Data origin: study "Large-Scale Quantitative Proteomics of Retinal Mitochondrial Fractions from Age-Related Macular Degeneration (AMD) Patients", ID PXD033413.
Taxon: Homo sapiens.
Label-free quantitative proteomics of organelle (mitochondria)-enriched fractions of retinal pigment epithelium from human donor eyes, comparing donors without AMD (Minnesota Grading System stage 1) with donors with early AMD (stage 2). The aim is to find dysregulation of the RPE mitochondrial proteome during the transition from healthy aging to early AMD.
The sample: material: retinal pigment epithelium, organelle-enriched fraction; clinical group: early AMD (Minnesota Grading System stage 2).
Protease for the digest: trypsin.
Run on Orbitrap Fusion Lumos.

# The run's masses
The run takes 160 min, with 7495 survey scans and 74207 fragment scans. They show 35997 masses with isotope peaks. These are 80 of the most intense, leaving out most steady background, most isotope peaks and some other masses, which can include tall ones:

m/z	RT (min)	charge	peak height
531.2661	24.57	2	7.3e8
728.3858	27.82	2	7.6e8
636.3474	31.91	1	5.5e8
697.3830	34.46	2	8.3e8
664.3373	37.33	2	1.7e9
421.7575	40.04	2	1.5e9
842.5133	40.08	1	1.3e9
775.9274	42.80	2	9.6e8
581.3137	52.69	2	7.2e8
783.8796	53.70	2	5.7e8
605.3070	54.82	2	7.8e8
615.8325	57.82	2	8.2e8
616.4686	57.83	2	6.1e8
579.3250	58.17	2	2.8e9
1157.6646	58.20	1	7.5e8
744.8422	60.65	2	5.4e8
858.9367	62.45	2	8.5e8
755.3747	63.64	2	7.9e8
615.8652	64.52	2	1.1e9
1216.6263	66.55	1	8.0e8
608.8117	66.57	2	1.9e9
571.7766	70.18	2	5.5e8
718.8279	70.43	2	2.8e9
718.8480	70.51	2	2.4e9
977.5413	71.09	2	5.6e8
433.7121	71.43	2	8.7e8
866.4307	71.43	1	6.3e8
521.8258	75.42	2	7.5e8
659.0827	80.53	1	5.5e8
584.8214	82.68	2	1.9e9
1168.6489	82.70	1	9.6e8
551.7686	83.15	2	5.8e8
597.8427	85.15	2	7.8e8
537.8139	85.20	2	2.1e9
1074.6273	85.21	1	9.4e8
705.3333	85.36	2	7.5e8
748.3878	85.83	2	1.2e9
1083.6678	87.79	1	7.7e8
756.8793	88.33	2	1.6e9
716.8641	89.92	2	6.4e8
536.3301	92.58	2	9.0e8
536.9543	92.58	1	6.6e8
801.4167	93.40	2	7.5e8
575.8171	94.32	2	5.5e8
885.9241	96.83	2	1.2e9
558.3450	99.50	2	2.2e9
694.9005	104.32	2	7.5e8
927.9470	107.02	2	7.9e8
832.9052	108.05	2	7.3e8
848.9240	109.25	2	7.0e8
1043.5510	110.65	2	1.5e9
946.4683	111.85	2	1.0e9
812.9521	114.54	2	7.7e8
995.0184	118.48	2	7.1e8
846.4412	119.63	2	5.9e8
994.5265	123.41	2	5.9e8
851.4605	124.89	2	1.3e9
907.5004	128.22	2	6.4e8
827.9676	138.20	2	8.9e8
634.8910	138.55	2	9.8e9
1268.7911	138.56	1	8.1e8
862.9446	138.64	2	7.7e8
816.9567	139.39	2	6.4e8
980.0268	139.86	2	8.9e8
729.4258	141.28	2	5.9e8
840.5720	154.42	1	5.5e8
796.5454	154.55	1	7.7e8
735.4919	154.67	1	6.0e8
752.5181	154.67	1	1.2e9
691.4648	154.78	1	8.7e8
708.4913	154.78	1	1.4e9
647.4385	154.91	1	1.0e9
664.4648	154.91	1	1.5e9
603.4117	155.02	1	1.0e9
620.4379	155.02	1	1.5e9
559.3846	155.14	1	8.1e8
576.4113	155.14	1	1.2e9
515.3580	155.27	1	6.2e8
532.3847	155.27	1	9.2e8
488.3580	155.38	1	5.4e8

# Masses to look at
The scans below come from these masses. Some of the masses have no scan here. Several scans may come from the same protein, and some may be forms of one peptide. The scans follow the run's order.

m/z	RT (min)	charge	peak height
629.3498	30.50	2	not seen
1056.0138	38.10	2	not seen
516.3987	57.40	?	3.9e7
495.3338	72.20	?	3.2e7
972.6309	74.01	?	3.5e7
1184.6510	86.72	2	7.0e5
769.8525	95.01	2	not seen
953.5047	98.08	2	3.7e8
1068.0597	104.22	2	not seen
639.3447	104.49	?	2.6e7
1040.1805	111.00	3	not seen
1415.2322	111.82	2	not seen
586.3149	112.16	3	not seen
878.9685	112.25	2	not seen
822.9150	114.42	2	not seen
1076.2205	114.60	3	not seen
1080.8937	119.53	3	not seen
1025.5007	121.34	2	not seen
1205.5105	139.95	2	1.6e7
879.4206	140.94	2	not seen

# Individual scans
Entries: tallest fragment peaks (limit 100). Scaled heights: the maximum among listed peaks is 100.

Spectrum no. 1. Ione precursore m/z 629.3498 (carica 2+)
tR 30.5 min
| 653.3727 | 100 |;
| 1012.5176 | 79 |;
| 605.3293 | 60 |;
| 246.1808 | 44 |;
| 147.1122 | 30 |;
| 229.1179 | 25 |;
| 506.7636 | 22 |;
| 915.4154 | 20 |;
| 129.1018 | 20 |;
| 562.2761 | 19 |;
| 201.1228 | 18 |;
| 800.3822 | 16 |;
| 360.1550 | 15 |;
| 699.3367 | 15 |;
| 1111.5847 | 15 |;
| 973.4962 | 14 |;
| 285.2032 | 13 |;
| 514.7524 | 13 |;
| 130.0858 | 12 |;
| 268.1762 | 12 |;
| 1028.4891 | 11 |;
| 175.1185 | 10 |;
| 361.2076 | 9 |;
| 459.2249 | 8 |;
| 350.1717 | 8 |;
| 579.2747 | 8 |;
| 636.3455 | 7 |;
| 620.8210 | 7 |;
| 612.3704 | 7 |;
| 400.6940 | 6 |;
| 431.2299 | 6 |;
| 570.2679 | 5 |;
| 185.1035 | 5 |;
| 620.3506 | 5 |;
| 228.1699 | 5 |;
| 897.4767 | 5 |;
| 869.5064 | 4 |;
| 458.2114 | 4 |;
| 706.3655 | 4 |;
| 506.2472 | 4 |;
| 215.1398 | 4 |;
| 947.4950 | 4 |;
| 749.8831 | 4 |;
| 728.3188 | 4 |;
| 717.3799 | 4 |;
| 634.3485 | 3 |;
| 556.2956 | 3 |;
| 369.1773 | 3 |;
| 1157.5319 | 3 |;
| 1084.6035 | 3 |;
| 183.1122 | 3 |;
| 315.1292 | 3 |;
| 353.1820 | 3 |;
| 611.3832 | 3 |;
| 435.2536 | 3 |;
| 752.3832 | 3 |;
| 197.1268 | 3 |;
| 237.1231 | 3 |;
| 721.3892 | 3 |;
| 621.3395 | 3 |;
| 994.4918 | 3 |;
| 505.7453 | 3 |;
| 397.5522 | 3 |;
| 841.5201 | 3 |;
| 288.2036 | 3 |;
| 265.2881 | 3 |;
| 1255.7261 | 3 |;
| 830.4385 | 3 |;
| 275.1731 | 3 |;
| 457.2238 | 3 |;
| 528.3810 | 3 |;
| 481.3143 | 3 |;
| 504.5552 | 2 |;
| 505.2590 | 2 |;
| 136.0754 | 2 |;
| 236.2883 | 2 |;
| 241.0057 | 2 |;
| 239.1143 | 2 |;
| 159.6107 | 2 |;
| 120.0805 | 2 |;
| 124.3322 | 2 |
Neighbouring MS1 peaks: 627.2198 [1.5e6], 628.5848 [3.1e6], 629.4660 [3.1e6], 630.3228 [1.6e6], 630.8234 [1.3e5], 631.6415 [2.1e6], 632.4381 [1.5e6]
Likeliest peptide: KRPVGDPFDVK (secure)
Annotated peaks:
mz,ion
147.11,y1
246.18,y2
361.21,y3
605.33,y5
973.50,y9
285.20,b2
653.37,b6
1012.52,b9
506.76,b9^2+
1111.58,b10
556.30,b10^2+
129.10,y1-H2O
130.09,y1-NH3
228.17,y2-H2O
268.18,b2-NH3
636.35,b6-NH3
620.35,precursor-H2O^2+
197.13,internal-PV
360.16,internal-DPF
369.18,internal-PVGD
459.22,internal-PFDV
120.08,F immonium

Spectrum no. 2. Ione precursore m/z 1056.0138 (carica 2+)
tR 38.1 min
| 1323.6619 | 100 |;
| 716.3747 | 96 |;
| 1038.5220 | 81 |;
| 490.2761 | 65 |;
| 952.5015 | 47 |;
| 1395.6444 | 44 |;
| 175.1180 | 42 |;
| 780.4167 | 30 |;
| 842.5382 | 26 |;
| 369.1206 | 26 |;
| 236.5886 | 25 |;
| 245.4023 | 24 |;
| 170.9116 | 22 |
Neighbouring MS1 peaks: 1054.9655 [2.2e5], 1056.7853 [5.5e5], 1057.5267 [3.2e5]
Likeliest peptide: AEGSMAQLPHHHVPEPAFR (probable)
Annotated peaks:
mz,ion
175.12,y1
490.28,y4
716.37,y6
952.50,y8
1323.66,y11
1395.64,b13

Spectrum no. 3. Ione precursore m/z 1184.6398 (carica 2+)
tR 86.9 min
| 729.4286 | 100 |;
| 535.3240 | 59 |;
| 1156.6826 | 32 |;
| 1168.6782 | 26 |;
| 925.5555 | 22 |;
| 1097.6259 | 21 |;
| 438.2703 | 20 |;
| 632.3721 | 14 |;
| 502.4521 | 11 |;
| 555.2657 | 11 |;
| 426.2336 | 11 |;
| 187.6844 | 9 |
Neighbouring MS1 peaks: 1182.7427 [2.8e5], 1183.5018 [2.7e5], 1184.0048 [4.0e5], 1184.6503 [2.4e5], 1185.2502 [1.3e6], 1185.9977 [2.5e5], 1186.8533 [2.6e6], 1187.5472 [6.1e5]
Likeliest peptide: TLSSPSLQTDGIAATPVPPPPPPK (probable)
Annotated peaks:
mz,ion
438.27,y4
535.32,y5
632.37,y6
729.43,y7
925.56,y9
1097.63,y11
1168.68,y12
426.23,internal-PSLQ

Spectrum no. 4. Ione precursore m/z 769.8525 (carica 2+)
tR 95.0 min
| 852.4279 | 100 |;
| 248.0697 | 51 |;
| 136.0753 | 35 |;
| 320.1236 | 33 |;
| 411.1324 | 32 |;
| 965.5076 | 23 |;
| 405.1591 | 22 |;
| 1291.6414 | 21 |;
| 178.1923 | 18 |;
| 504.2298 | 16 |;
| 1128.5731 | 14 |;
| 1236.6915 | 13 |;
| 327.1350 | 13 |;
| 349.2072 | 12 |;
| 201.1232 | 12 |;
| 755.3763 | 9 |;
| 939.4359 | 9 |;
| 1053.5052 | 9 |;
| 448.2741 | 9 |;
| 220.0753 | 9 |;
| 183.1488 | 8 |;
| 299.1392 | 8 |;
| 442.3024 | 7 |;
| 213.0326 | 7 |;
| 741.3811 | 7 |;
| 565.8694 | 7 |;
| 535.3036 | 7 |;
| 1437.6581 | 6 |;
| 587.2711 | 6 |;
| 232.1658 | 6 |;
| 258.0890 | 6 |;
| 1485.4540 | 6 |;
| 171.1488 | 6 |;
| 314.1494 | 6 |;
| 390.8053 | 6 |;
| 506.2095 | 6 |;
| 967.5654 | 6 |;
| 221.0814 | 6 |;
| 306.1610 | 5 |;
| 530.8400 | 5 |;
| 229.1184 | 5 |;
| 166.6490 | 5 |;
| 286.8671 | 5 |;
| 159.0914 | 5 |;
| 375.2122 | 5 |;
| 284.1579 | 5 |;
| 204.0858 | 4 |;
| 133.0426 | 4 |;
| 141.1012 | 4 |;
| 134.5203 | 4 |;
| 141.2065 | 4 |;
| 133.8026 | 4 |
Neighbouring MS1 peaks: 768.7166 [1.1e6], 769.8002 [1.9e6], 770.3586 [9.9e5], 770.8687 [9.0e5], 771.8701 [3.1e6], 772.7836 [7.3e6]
Likeliest peptide: SC(+57.02)YYLPC(+71.04)FVTSK (outside chance)
Annotated peaks:
mz,ion
755.38,y6
852.43,y7
965.51,y8
1128.57,y9
1291.64,y10
248.07,b2
411.13,b3
220.08,a2
201.12,internal-VT
299.14,internal-YY-CO
327.14,internal-YY
133.04,C(cam) immonium
136.08,Y immonium

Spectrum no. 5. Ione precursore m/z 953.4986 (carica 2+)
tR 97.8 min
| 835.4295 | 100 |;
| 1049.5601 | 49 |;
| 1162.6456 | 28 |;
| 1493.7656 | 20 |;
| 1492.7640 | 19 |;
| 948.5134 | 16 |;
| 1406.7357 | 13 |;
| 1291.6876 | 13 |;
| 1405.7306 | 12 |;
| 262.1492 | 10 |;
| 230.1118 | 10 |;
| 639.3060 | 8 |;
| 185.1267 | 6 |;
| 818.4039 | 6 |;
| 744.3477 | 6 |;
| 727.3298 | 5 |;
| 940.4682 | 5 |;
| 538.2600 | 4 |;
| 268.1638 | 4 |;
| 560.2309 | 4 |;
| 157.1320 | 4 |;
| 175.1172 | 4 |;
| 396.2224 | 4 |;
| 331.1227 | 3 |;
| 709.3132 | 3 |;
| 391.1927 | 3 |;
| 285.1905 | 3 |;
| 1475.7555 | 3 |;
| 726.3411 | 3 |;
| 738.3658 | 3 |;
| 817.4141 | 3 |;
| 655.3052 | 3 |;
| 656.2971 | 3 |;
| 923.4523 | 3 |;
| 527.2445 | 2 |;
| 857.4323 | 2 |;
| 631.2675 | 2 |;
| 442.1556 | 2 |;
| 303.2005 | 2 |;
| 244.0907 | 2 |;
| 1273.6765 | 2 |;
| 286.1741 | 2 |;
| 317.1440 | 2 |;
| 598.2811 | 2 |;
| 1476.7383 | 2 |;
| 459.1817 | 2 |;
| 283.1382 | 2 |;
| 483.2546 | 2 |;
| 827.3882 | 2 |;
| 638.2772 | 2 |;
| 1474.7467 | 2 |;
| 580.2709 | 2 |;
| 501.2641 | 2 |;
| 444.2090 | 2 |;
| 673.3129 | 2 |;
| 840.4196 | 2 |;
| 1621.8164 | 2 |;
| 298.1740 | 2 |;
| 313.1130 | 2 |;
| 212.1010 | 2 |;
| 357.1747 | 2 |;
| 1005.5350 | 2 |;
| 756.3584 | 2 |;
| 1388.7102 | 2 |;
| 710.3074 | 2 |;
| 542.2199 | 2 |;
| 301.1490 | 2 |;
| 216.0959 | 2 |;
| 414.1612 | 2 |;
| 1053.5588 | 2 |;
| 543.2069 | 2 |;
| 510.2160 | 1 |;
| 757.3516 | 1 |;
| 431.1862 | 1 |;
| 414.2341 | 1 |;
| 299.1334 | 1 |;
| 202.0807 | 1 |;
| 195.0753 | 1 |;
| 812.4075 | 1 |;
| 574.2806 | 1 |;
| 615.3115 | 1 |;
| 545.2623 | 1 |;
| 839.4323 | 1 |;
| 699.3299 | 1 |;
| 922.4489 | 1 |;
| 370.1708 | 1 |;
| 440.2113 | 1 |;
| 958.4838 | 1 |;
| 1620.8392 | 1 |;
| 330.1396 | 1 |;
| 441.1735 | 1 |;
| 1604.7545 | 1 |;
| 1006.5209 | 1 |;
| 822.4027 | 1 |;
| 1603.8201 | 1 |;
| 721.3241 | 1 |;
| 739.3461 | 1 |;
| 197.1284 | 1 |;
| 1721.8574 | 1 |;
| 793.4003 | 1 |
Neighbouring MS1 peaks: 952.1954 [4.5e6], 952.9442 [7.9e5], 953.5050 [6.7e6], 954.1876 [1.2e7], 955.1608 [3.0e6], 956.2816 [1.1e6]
Likeliest peptide: LATQSNEITIPVTFESR (secure)
Annotated peaks:
mz,ion
175.12,y1
262.15,y2
391.19,y3
538.26,y4
639.31,y5
738.37,y6
835.43,y7
948.51,y8
1049.56,y9
1162.65,y10
1291.69,y11
1405.73,y12
1492.76,y13
1620.84,y14
1721.86,y15
185.13,b2
286.17,b3
414.23,b4
501.26,b5
615.31,b6
744.35,b7
857.43,b8
958.48,b9
817.41,y7-H2O
818.40,y7-NH3
1273.68,y11-H2O
1388.71,y12-NH3
1474.75,y13-H2O
1475.76,y13-NH3
268.16,b3-H2O
396.22,b4-H2O
483.25,b5-H2O
598.28,b6-NH3
726.34,b7-H2O
727.33,b7-NH3
839.43,b8-H2O
840.42,b8-NH3
940.47,b9-H2O
1053.56,b10-H2O
157.13,a2
197.13,internal-PV
202.08,internal-SN
212.10,internal-TQ-H2O
216.10,internal-QS
230.11,internal-TQ
244.09,internal-NE
283.14,internal-ATQ-H2O
298.17,internal-PVT
299.13,internal-TQS-H2O
301.15,internal-ATQ
313.11,internal-SNE-H2O
317.14,internal-TQS
330.14,internal-QSN
331.12,internal-SNE
357.17,internal-NEI
431.19,internal-TQSN
444.21,internal-SNEI
459.18,internal-QSNE
1406.74,y12 isotope
1493.77,y13 isotope

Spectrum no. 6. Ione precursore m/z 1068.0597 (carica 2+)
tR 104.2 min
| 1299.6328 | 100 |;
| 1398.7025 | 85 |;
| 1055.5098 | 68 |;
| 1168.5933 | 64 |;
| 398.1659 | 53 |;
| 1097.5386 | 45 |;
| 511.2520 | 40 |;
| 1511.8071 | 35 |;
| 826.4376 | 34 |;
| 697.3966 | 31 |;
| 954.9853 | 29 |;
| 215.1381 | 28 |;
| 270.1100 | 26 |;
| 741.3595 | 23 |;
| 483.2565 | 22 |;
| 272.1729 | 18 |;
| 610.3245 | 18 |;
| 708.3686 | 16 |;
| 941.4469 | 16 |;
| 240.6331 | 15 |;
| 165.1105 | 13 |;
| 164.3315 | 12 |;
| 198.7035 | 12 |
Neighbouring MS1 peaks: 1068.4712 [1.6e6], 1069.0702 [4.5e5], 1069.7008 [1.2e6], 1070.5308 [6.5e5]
Likeliest peptide: LIPGDQIVMINDEPVSAAPR (probable)
Annotated peaks:
mz,ion
272.17,y2
697.40,y7
826.44,y8
1055.51,y10
1168.59,y11
1299.63,y12
1398.70,y13
954.99,y18^2+
270.11,internal-PGD
398.17,internal-PGDQ
511.25,internal-PGDQI

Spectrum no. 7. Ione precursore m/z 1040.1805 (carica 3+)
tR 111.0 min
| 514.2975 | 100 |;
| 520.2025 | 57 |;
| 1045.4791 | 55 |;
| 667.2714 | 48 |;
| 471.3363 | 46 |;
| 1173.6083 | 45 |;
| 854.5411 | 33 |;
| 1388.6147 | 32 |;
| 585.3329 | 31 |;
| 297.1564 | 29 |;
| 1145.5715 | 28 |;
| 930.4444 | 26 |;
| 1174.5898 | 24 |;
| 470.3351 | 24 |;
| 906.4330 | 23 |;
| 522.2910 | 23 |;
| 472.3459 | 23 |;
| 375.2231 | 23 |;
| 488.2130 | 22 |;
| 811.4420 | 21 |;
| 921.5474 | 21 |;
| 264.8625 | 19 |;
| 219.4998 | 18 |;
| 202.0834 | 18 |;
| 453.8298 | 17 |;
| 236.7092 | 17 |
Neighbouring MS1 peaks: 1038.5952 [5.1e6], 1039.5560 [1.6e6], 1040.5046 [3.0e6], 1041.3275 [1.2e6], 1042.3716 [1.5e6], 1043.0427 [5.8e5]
Likeliest peptide: NSR(+0.98)EYVRPGLPVTFIDEVDSEEAPQAAK (uncertain)
Annotated peaks:
mz,ion
514.30,y5
585.33,y6
930.44,y9
1045.48,y10
1388.61,y13
202.08,b2
488.21,b4
906.43,b7
1173.61,b10
297.16,internal-APQ

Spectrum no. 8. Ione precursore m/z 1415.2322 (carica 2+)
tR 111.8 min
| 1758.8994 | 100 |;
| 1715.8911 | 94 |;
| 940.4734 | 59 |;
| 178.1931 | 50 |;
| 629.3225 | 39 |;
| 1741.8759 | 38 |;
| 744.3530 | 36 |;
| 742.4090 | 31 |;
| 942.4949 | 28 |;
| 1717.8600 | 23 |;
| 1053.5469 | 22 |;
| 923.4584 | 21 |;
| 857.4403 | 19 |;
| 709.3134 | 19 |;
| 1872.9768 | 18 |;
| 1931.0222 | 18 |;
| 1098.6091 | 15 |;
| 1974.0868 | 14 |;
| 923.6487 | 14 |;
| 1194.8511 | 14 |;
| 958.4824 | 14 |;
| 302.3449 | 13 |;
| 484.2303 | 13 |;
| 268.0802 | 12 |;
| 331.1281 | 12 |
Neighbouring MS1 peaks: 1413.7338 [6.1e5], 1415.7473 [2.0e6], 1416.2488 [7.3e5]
Compared with scan 5, the neutral mass is about 923.47 Da heavier. Recurring here: that scan's b7, b8 and b9. Moved by the same mass: scan 5's y1 to 1098.61 (y11 here), y7 to 1758.90 (y17 here).
Likeliest peptide: LATQSNEITIPVTFESRAQ(+0.98)LGGPEAAK (uncertain) / LATQSNEITIPVTFESR(+0.98)AQLGGPEAAK (outside chance)
Annotated peaks under the best match:
mz,ion
629.32,y7
742.41,y8
942.49,y10
1098.61,y11
1758.90,y17
744.35,b7
857.44,b8
958.48,b9
1741.88,y17-NH3
940.47,b9-H2O
1053.55,b10-H2O

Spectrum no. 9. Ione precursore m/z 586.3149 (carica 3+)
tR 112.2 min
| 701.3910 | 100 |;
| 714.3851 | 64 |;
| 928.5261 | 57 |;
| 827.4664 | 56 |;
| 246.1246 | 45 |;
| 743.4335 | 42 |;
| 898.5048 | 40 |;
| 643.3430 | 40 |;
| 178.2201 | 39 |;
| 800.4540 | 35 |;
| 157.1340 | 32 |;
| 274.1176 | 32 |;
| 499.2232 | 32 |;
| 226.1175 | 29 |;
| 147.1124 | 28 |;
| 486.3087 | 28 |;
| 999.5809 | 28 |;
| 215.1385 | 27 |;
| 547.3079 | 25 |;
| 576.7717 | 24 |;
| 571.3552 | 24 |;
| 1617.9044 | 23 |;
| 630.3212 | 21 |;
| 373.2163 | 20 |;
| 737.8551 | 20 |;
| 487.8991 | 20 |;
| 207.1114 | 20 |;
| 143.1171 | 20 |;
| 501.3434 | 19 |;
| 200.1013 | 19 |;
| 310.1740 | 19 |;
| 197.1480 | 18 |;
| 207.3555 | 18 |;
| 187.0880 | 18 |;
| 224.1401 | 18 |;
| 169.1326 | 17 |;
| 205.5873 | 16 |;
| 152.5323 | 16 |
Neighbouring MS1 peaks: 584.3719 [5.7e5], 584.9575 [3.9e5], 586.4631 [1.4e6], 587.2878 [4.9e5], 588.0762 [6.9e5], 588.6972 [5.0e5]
Likeliest peptide: SWATAIQAQVNTLTPR (probable)
Annotated peaks:
mz,ion
373.22,y3
486.31,y4
701.39,y6
800.45,y7
928.53,y8
274.12,b2
630.32,b6
499.22,b5-H2O
246.12,a2

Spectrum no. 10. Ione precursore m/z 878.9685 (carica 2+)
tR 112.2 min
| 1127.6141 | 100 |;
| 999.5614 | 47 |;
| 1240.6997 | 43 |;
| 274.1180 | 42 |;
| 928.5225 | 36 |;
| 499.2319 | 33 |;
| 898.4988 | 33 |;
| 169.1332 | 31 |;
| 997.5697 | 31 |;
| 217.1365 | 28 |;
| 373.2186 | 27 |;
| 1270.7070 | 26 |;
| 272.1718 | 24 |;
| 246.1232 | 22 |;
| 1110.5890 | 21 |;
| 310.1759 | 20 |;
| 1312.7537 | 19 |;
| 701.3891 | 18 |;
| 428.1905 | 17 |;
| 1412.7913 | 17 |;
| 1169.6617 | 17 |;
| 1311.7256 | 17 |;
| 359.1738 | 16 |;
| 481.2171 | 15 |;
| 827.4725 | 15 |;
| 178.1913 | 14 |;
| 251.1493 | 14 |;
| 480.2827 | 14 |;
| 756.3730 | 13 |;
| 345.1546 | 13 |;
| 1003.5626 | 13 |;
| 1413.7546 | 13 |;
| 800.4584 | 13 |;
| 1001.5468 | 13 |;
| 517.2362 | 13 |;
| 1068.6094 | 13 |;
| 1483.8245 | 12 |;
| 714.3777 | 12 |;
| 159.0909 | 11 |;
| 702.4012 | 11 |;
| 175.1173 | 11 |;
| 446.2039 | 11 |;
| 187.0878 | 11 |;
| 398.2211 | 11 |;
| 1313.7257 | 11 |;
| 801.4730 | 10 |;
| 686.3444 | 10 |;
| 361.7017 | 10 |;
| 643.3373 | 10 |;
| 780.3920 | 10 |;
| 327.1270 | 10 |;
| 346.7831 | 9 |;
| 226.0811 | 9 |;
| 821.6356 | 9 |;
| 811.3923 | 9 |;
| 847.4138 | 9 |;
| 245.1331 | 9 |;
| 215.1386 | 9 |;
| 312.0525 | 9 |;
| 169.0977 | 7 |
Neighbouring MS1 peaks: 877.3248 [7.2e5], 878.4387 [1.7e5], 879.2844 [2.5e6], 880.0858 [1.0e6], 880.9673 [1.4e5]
Same neutral mass as scan 9, in a different charge state and at about the same time. Recurring here: scan 9's b2, y3, y6, y7 and y8.
Likeliest peptide: SWATAIQAQVNTLTPR (secure)
Annotated peaks:
mz,ion
175.12,y1
272.17,y2
373.22,y3
701.39,y6
800.46,y7
928.52,y8
999.56,y9
1127.61,y10
1240.70,y11
1311.73,y12
1412.79,y13
1483.82,y14
274.12,b2
345.15,b3
446.20,b4
517.24,b5
1110.59,y10-NH3
428.19,b4-H2O
499.23,b5-H2O
246.12,a2
215.14,internal-TL
159.09,W immonium
Further peaks fit a co-eluting peptide: LMNETTAVALAYGIYK (2+, m/z 879.46): b2 245.13, y2 310.18, b3 359.17, y4 480.28, y6 714.38, y8 898.50, y9 997.57, y10 1068.61, y11 1169.66, y12 1270.71

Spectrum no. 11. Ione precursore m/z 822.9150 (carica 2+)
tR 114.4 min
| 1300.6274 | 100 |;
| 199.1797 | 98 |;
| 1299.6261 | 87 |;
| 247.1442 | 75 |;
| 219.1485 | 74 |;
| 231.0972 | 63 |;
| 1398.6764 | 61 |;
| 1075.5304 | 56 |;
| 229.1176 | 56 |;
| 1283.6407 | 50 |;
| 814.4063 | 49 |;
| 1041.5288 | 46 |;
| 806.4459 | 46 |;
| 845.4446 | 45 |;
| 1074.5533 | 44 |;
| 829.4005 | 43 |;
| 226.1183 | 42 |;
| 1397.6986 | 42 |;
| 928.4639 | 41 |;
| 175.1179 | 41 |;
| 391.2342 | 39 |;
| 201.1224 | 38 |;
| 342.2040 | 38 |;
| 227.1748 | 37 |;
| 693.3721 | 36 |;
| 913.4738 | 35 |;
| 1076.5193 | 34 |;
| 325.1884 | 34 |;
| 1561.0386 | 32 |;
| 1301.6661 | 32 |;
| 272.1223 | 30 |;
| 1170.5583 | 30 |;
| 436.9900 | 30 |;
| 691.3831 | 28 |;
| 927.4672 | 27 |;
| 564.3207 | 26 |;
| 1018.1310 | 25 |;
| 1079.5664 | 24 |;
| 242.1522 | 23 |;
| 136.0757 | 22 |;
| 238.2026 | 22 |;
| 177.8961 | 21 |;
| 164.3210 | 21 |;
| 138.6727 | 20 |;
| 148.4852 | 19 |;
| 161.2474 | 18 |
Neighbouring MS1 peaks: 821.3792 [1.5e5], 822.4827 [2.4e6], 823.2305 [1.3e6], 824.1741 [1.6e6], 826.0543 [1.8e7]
Likeliest peptide: VFVEEQVYSE(+14.02)FVR (probable)
Annotated peaks:
mz,ion
175.12,y1
564.32,y4
814.41,y6
913.47,y7
1041.53,y8
1170.56,y9
1299.63,y10
1398.68,y11
247.14,b2
219.15,a2
136.08,Y immonium
1300.63,y10 isotope

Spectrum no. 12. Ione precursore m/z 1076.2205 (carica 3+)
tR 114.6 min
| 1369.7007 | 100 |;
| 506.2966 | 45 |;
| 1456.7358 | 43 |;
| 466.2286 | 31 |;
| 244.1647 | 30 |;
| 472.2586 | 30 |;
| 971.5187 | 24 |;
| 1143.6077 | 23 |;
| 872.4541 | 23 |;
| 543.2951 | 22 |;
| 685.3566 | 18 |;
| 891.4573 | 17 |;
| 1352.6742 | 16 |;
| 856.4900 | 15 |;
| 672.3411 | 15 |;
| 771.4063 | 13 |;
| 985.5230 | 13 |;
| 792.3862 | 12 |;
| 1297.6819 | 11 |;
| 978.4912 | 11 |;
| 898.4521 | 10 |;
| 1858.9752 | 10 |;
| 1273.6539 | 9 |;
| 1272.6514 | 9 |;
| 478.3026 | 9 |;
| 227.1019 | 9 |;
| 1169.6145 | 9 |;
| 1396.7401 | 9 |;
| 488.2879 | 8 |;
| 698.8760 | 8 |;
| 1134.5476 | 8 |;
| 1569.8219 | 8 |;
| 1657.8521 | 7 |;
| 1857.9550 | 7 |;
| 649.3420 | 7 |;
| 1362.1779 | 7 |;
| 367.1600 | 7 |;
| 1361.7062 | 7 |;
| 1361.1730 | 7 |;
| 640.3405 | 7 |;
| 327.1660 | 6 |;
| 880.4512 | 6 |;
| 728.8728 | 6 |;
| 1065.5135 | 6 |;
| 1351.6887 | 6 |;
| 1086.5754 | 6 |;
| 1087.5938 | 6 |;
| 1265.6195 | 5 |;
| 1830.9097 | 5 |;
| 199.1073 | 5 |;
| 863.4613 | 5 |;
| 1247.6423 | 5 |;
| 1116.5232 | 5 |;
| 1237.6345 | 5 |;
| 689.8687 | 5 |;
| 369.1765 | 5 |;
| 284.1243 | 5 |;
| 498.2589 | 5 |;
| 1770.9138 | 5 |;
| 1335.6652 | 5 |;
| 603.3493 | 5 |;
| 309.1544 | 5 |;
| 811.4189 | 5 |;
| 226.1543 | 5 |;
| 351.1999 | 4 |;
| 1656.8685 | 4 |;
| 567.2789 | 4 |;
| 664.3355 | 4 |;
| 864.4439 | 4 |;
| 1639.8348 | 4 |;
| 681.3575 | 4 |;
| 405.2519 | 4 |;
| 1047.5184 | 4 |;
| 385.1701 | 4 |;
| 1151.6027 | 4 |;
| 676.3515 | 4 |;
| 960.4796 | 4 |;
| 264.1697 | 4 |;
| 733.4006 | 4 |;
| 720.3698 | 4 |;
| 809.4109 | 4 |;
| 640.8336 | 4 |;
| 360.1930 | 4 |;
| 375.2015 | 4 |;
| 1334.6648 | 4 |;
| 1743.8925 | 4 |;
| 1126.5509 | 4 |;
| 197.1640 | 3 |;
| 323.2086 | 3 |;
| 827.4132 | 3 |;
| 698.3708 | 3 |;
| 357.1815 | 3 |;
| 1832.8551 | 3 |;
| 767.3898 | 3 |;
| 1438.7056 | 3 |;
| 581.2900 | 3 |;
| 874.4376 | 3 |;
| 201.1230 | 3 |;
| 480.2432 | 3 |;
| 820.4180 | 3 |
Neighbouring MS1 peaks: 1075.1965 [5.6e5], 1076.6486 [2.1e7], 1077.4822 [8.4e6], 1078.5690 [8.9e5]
Likeliest peptide: KYTLPPGVDPTQVSSSLSPEGTLTVEAPMPK (secure)
Annotated peaks:
mz,ion
244.16,y2
375.20,y3
472.26,y4
543.30,y5
672.34,y6
771.41,y7
872.45,y8
1086.58,y10
1143.61,y11
1272.65,y12
1369.70,y13
685.36,y13^2+
1456.74,y14
728.87,y14^2+
1569.82,y15
1656.87,y16
1743.89,y17
1830.91,y18
1361.17,y27^2+
506.30,b4
603.35,b5
856.49,b8
971.52,b9
1169.61,b11
1297.68,b12
649.34,b12^2+
1396.74,b13
698.88,b13^2+
1657.85,b16
1770.91,b17
1857.96,b18
226.15,y2-H2O
1351.69,y13-H2O
1352.67,y13-NH3
676.35,y13-H2O^2+
1438.71,y14-H2O
488.29,b4-H2O
1151.60,b11-H2O
640.34,b12-H2O^2+
640.83,b12-NH3^2+
689.87,b13-H2O^2+
1639.83,b16-H2O
820.42,b16-H2O^2+
264.17,a2
478.30,a4
199.11,internal-PT
201.12,internal-SL
227.10,internal-PE
284.12,internal-PEG
309.15,internal-PTQ-H2O
327.17,internal-PTQ
351.20,internal-PPGV
369.18,internal-PGVD
385.17,internal-PEGT
466.23,internal-PPGVD
498.26,internal-PEGTL
567.28,internal-PGVDPT
1273.65,y12 isotope

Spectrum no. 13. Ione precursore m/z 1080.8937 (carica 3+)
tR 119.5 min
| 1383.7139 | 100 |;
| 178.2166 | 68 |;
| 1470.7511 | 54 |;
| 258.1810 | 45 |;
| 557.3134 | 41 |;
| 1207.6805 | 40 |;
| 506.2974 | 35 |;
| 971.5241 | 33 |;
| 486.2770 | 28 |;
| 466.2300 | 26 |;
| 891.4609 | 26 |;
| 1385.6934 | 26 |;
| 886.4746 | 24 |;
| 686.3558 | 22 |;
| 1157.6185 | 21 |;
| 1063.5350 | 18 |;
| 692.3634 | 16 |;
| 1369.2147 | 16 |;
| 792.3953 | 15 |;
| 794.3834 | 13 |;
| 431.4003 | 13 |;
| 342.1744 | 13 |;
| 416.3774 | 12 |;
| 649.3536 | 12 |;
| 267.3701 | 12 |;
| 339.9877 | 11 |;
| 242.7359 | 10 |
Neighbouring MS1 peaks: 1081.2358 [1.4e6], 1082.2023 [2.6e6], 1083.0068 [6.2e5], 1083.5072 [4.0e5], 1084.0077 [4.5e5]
Likeliest peptide: none found

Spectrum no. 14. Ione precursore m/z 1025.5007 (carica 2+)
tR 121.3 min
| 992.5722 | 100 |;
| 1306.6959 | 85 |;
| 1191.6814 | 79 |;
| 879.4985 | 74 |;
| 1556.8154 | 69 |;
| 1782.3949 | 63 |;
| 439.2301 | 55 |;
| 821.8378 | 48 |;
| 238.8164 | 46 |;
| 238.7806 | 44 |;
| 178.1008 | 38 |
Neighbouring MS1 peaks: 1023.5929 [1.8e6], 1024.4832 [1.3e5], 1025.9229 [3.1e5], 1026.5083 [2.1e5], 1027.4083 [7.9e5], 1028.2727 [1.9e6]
Likeliest peptide: VYC(+57.02)ASYDQALLLVDTYR (probable)
Annotated peaks:
mz,ion
439.23,y3
879.50,y7
992.57,y8
1191.68,y10
1306.70,y11
1556.82,y13

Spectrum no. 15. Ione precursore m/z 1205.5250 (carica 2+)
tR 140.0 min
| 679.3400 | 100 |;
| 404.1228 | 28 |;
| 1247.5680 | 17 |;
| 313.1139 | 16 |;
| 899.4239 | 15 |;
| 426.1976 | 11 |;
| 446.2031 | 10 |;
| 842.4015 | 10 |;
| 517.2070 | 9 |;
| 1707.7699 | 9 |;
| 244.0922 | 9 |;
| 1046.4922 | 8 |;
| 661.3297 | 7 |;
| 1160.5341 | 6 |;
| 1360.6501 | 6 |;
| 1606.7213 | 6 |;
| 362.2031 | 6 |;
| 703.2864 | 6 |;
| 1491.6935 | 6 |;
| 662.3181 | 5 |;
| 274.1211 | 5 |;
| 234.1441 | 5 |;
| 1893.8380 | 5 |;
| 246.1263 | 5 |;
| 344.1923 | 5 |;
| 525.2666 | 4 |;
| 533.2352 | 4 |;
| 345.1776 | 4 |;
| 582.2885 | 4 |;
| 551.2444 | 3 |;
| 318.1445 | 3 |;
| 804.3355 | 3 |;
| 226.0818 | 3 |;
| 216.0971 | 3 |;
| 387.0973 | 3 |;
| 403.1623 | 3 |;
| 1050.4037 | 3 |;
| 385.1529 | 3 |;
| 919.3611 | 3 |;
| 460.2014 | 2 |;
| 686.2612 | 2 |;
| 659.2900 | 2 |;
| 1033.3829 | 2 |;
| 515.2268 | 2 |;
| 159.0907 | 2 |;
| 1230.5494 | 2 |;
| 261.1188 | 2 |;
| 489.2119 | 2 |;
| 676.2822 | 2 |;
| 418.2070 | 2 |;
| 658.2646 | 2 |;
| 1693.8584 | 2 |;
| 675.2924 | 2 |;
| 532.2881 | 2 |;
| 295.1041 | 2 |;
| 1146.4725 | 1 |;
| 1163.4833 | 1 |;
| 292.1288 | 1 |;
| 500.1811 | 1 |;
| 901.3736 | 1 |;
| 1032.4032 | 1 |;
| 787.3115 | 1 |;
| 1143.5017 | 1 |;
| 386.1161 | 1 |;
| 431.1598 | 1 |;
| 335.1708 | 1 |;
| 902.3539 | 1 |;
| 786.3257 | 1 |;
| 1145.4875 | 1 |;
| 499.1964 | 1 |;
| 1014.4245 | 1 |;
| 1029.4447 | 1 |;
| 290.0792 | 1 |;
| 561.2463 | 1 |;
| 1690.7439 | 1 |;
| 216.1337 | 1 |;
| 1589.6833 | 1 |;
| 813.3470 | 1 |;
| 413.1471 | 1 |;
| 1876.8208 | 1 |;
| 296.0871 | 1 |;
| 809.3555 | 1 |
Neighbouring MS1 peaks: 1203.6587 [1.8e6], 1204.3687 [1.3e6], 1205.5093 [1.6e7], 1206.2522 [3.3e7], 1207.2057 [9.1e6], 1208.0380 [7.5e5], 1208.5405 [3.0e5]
Likeliest peptide: NEC(+57.02)LWTDMLSNFGYPGYQSK (secure)
Annotated peaks:
mz,ion
234.14,y2
362.20,y3
525.27,y4
582.29,y5
679.34,y6
842.40,y7
899.42,y8
1046.49,y9
1160.53,y10
1247.57,y11
1360.65,y12
1491.69,y13
1606.72,y14
1707.77,y15
1893.84,y16
244.09,b2
404.12,b3
517.21,b4
703.29,b5
804.34,b6
919.36,b7
1050.40,b8
1163.48,b9
216.13,y2-H2O
344.19,y3-H2O
345.18,y3-NH3
661.33,y6-H2O
662.32,y6-NH3
1143.50,y10-NH3
1230.55,y11-NH3
1589.68,y14-NH3
1690.74,y15-NH3
1876.82,y16-NH3
226.08,b2-H2O
386.12,b3-H2O
387.10,b3-NH3
499.20,b4-H2O
500.18,b4-NH3
686.26,b5-NH3
786.33,b6-H2O
787.31,b6-NH3
1033.38,b8-NH3
216.10,a2
489.21,a4
675.29,a5
246.13,internal-C(+57.02)L-CO
274.12,internal-C(+57.02)L
290.08,internal-EC(+57.02)
292.13,internal-YQ
318.14,internal-GYP
385.15,internal-EC(+57.02)L-H2O
403.16,internal-EC(+57.02)L
446.20,internal-MLSN
460.20,internal-C(+57.02)LW
533.24,internal-PGYQS
561.25,internal-C(+57.02)LWT
159.09,W immonium

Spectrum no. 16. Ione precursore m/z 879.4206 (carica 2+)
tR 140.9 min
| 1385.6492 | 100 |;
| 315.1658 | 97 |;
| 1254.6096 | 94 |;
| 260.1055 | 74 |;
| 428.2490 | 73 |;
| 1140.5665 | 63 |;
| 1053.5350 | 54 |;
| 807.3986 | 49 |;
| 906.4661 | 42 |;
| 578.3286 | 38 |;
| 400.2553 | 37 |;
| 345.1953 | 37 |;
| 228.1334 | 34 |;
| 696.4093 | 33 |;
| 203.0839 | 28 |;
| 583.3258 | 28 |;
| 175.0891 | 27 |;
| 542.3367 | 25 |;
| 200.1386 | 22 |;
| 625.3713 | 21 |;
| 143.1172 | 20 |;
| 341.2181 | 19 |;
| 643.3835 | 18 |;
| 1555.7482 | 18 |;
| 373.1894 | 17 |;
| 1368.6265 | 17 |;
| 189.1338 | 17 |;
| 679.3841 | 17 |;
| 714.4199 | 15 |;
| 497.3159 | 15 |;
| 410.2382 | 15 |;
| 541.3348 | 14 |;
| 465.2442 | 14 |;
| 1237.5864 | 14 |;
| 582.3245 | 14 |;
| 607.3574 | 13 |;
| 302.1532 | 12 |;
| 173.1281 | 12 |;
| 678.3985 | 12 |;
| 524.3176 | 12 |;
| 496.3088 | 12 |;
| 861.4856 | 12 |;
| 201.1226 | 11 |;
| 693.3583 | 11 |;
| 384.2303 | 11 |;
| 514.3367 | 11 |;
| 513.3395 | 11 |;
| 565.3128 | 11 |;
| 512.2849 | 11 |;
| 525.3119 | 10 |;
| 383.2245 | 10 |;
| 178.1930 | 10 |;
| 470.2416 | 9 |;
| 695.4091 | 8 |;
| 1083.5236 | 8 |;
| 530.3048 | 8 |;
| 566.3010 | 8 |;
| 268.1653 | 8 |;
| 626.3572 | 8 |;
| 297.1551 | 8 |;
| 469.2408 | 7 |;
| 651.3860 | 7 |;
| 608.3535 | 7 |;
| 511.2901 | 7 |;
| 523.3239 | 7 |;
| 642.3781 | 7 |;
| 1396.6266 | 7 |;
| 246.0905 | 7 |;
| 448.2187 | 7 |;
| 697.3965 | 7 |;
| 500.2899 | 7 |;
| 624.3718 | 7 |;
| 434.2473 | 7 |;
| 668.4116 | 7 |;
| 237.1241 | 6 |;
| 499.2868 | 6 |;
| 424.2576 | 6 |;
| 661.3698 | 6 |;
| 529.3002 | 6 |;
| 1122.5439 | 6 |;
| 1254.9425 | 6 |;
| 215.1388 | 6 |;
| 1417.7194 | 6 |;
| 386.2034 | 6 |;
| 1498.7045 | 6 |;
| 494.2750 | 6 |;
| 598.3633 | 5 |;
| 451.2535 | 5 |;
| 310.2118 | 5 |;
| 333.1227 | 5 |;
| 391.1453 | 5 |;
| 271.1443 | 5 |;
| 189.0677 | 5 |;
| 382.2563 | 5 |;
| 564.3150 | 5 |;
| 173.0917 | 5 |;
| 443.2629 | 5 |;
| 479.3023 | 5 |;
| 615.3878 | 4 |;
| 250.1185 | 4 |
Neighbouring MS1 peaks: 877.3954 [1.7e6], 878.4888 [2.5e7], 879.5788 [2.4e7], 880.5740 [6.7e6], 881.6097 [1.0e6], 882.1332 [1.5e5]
Likeliest peptide: AMGIMNSFLNDIFER (secure)
Annotated peaks:
mz,ion
564.32,y4
906.47,y7
1053.54,y8
1140.57,y9
1254.61,y10
1385.65,y11
1555.75,y13
203.08,b2
260.11,b3
373.19,b4
1237.59,y10-NH3
1368.63,y11-NH3
175.09,a2
345.20,a4
302.15,internal-MGI
333.12,internal-MNS

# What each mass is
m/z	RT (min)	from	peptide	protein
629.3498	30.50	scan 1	KRPVGDPFDVK	ALDH1A3
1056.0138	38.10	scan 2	AEGSMAQLPHHHVPEPAFR	ARHGEF37
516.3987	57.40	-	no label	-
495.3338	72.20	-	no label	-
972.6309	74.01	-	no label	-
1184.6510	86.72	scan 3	TLSSPSLQTDGIAATPVPPPPPPK	DOCK5
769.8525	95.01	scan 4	SC(+57.02)YYLPC(+71.04)FVTSK (only a guess)	TIMP3, if the peptide is right
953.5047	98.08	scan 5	LATQSNEITIPVTFESR	HSPB1
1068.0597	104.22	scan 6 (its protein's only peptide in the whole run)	LIPGDQIVMINDEPVSAAPR	FRMPD4 (rests on one peptide)
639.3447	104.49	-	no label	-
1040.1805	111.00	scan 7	NSR(+0.98)EYVRPGLPVTFIDEVDSEEAPQAAK (only a guess)	TPRN, if the peptide is right
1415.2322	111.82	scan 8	LATQSNEITIPVTFESRAQ(+0.98)LGGPEAAK (site uncertain)	HSPB1
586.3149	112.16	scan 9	SWATAIQAQVNTLTPR	SNTA1
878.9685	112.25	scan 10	SWATAIQAQVNTLTPR	SNTA1
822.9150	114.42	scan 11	VFVEEQVYSE(+14.02)FVR	ALDH1A3
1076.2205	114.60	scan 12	KYTLPPGVDPTQVSSSLSPEGTLTVEAPMPK	HSPB1
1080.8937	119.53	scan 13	no label	-
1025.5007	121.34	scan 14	VYC(+57.02)ASYDQALLLVDTYR	ARHGEF37
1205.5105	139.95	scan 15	NEC(+57.02)LWTDMLSNFGYPGYQSK	TIMP3
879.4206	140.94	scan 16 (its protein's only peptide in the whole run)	AMGIMNSFLNDIFER	H2BC20P (or a close relative) (rests on one peptide)

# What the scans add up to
- Scans 1 and 11: 2 peptides of Retinaldehyde dehydrogenase 3 (ALDH1A3, P47895). These scans cover residues 320-332 and 340-350 of its 512 residues.
- Scans 2 and 14: 2 peptides of Rho guanine nucleotide exchange factor 37 (ARHGEF37, A1IGU5). These scans cover residues 120-136 and 439-457 of its 675 residues.
- Scans 5, 8 and 12: 3 peptides of Heat shock protein beta-1 (HSPB1, P04792). These scans cover residues 141-198 of its 205 residues.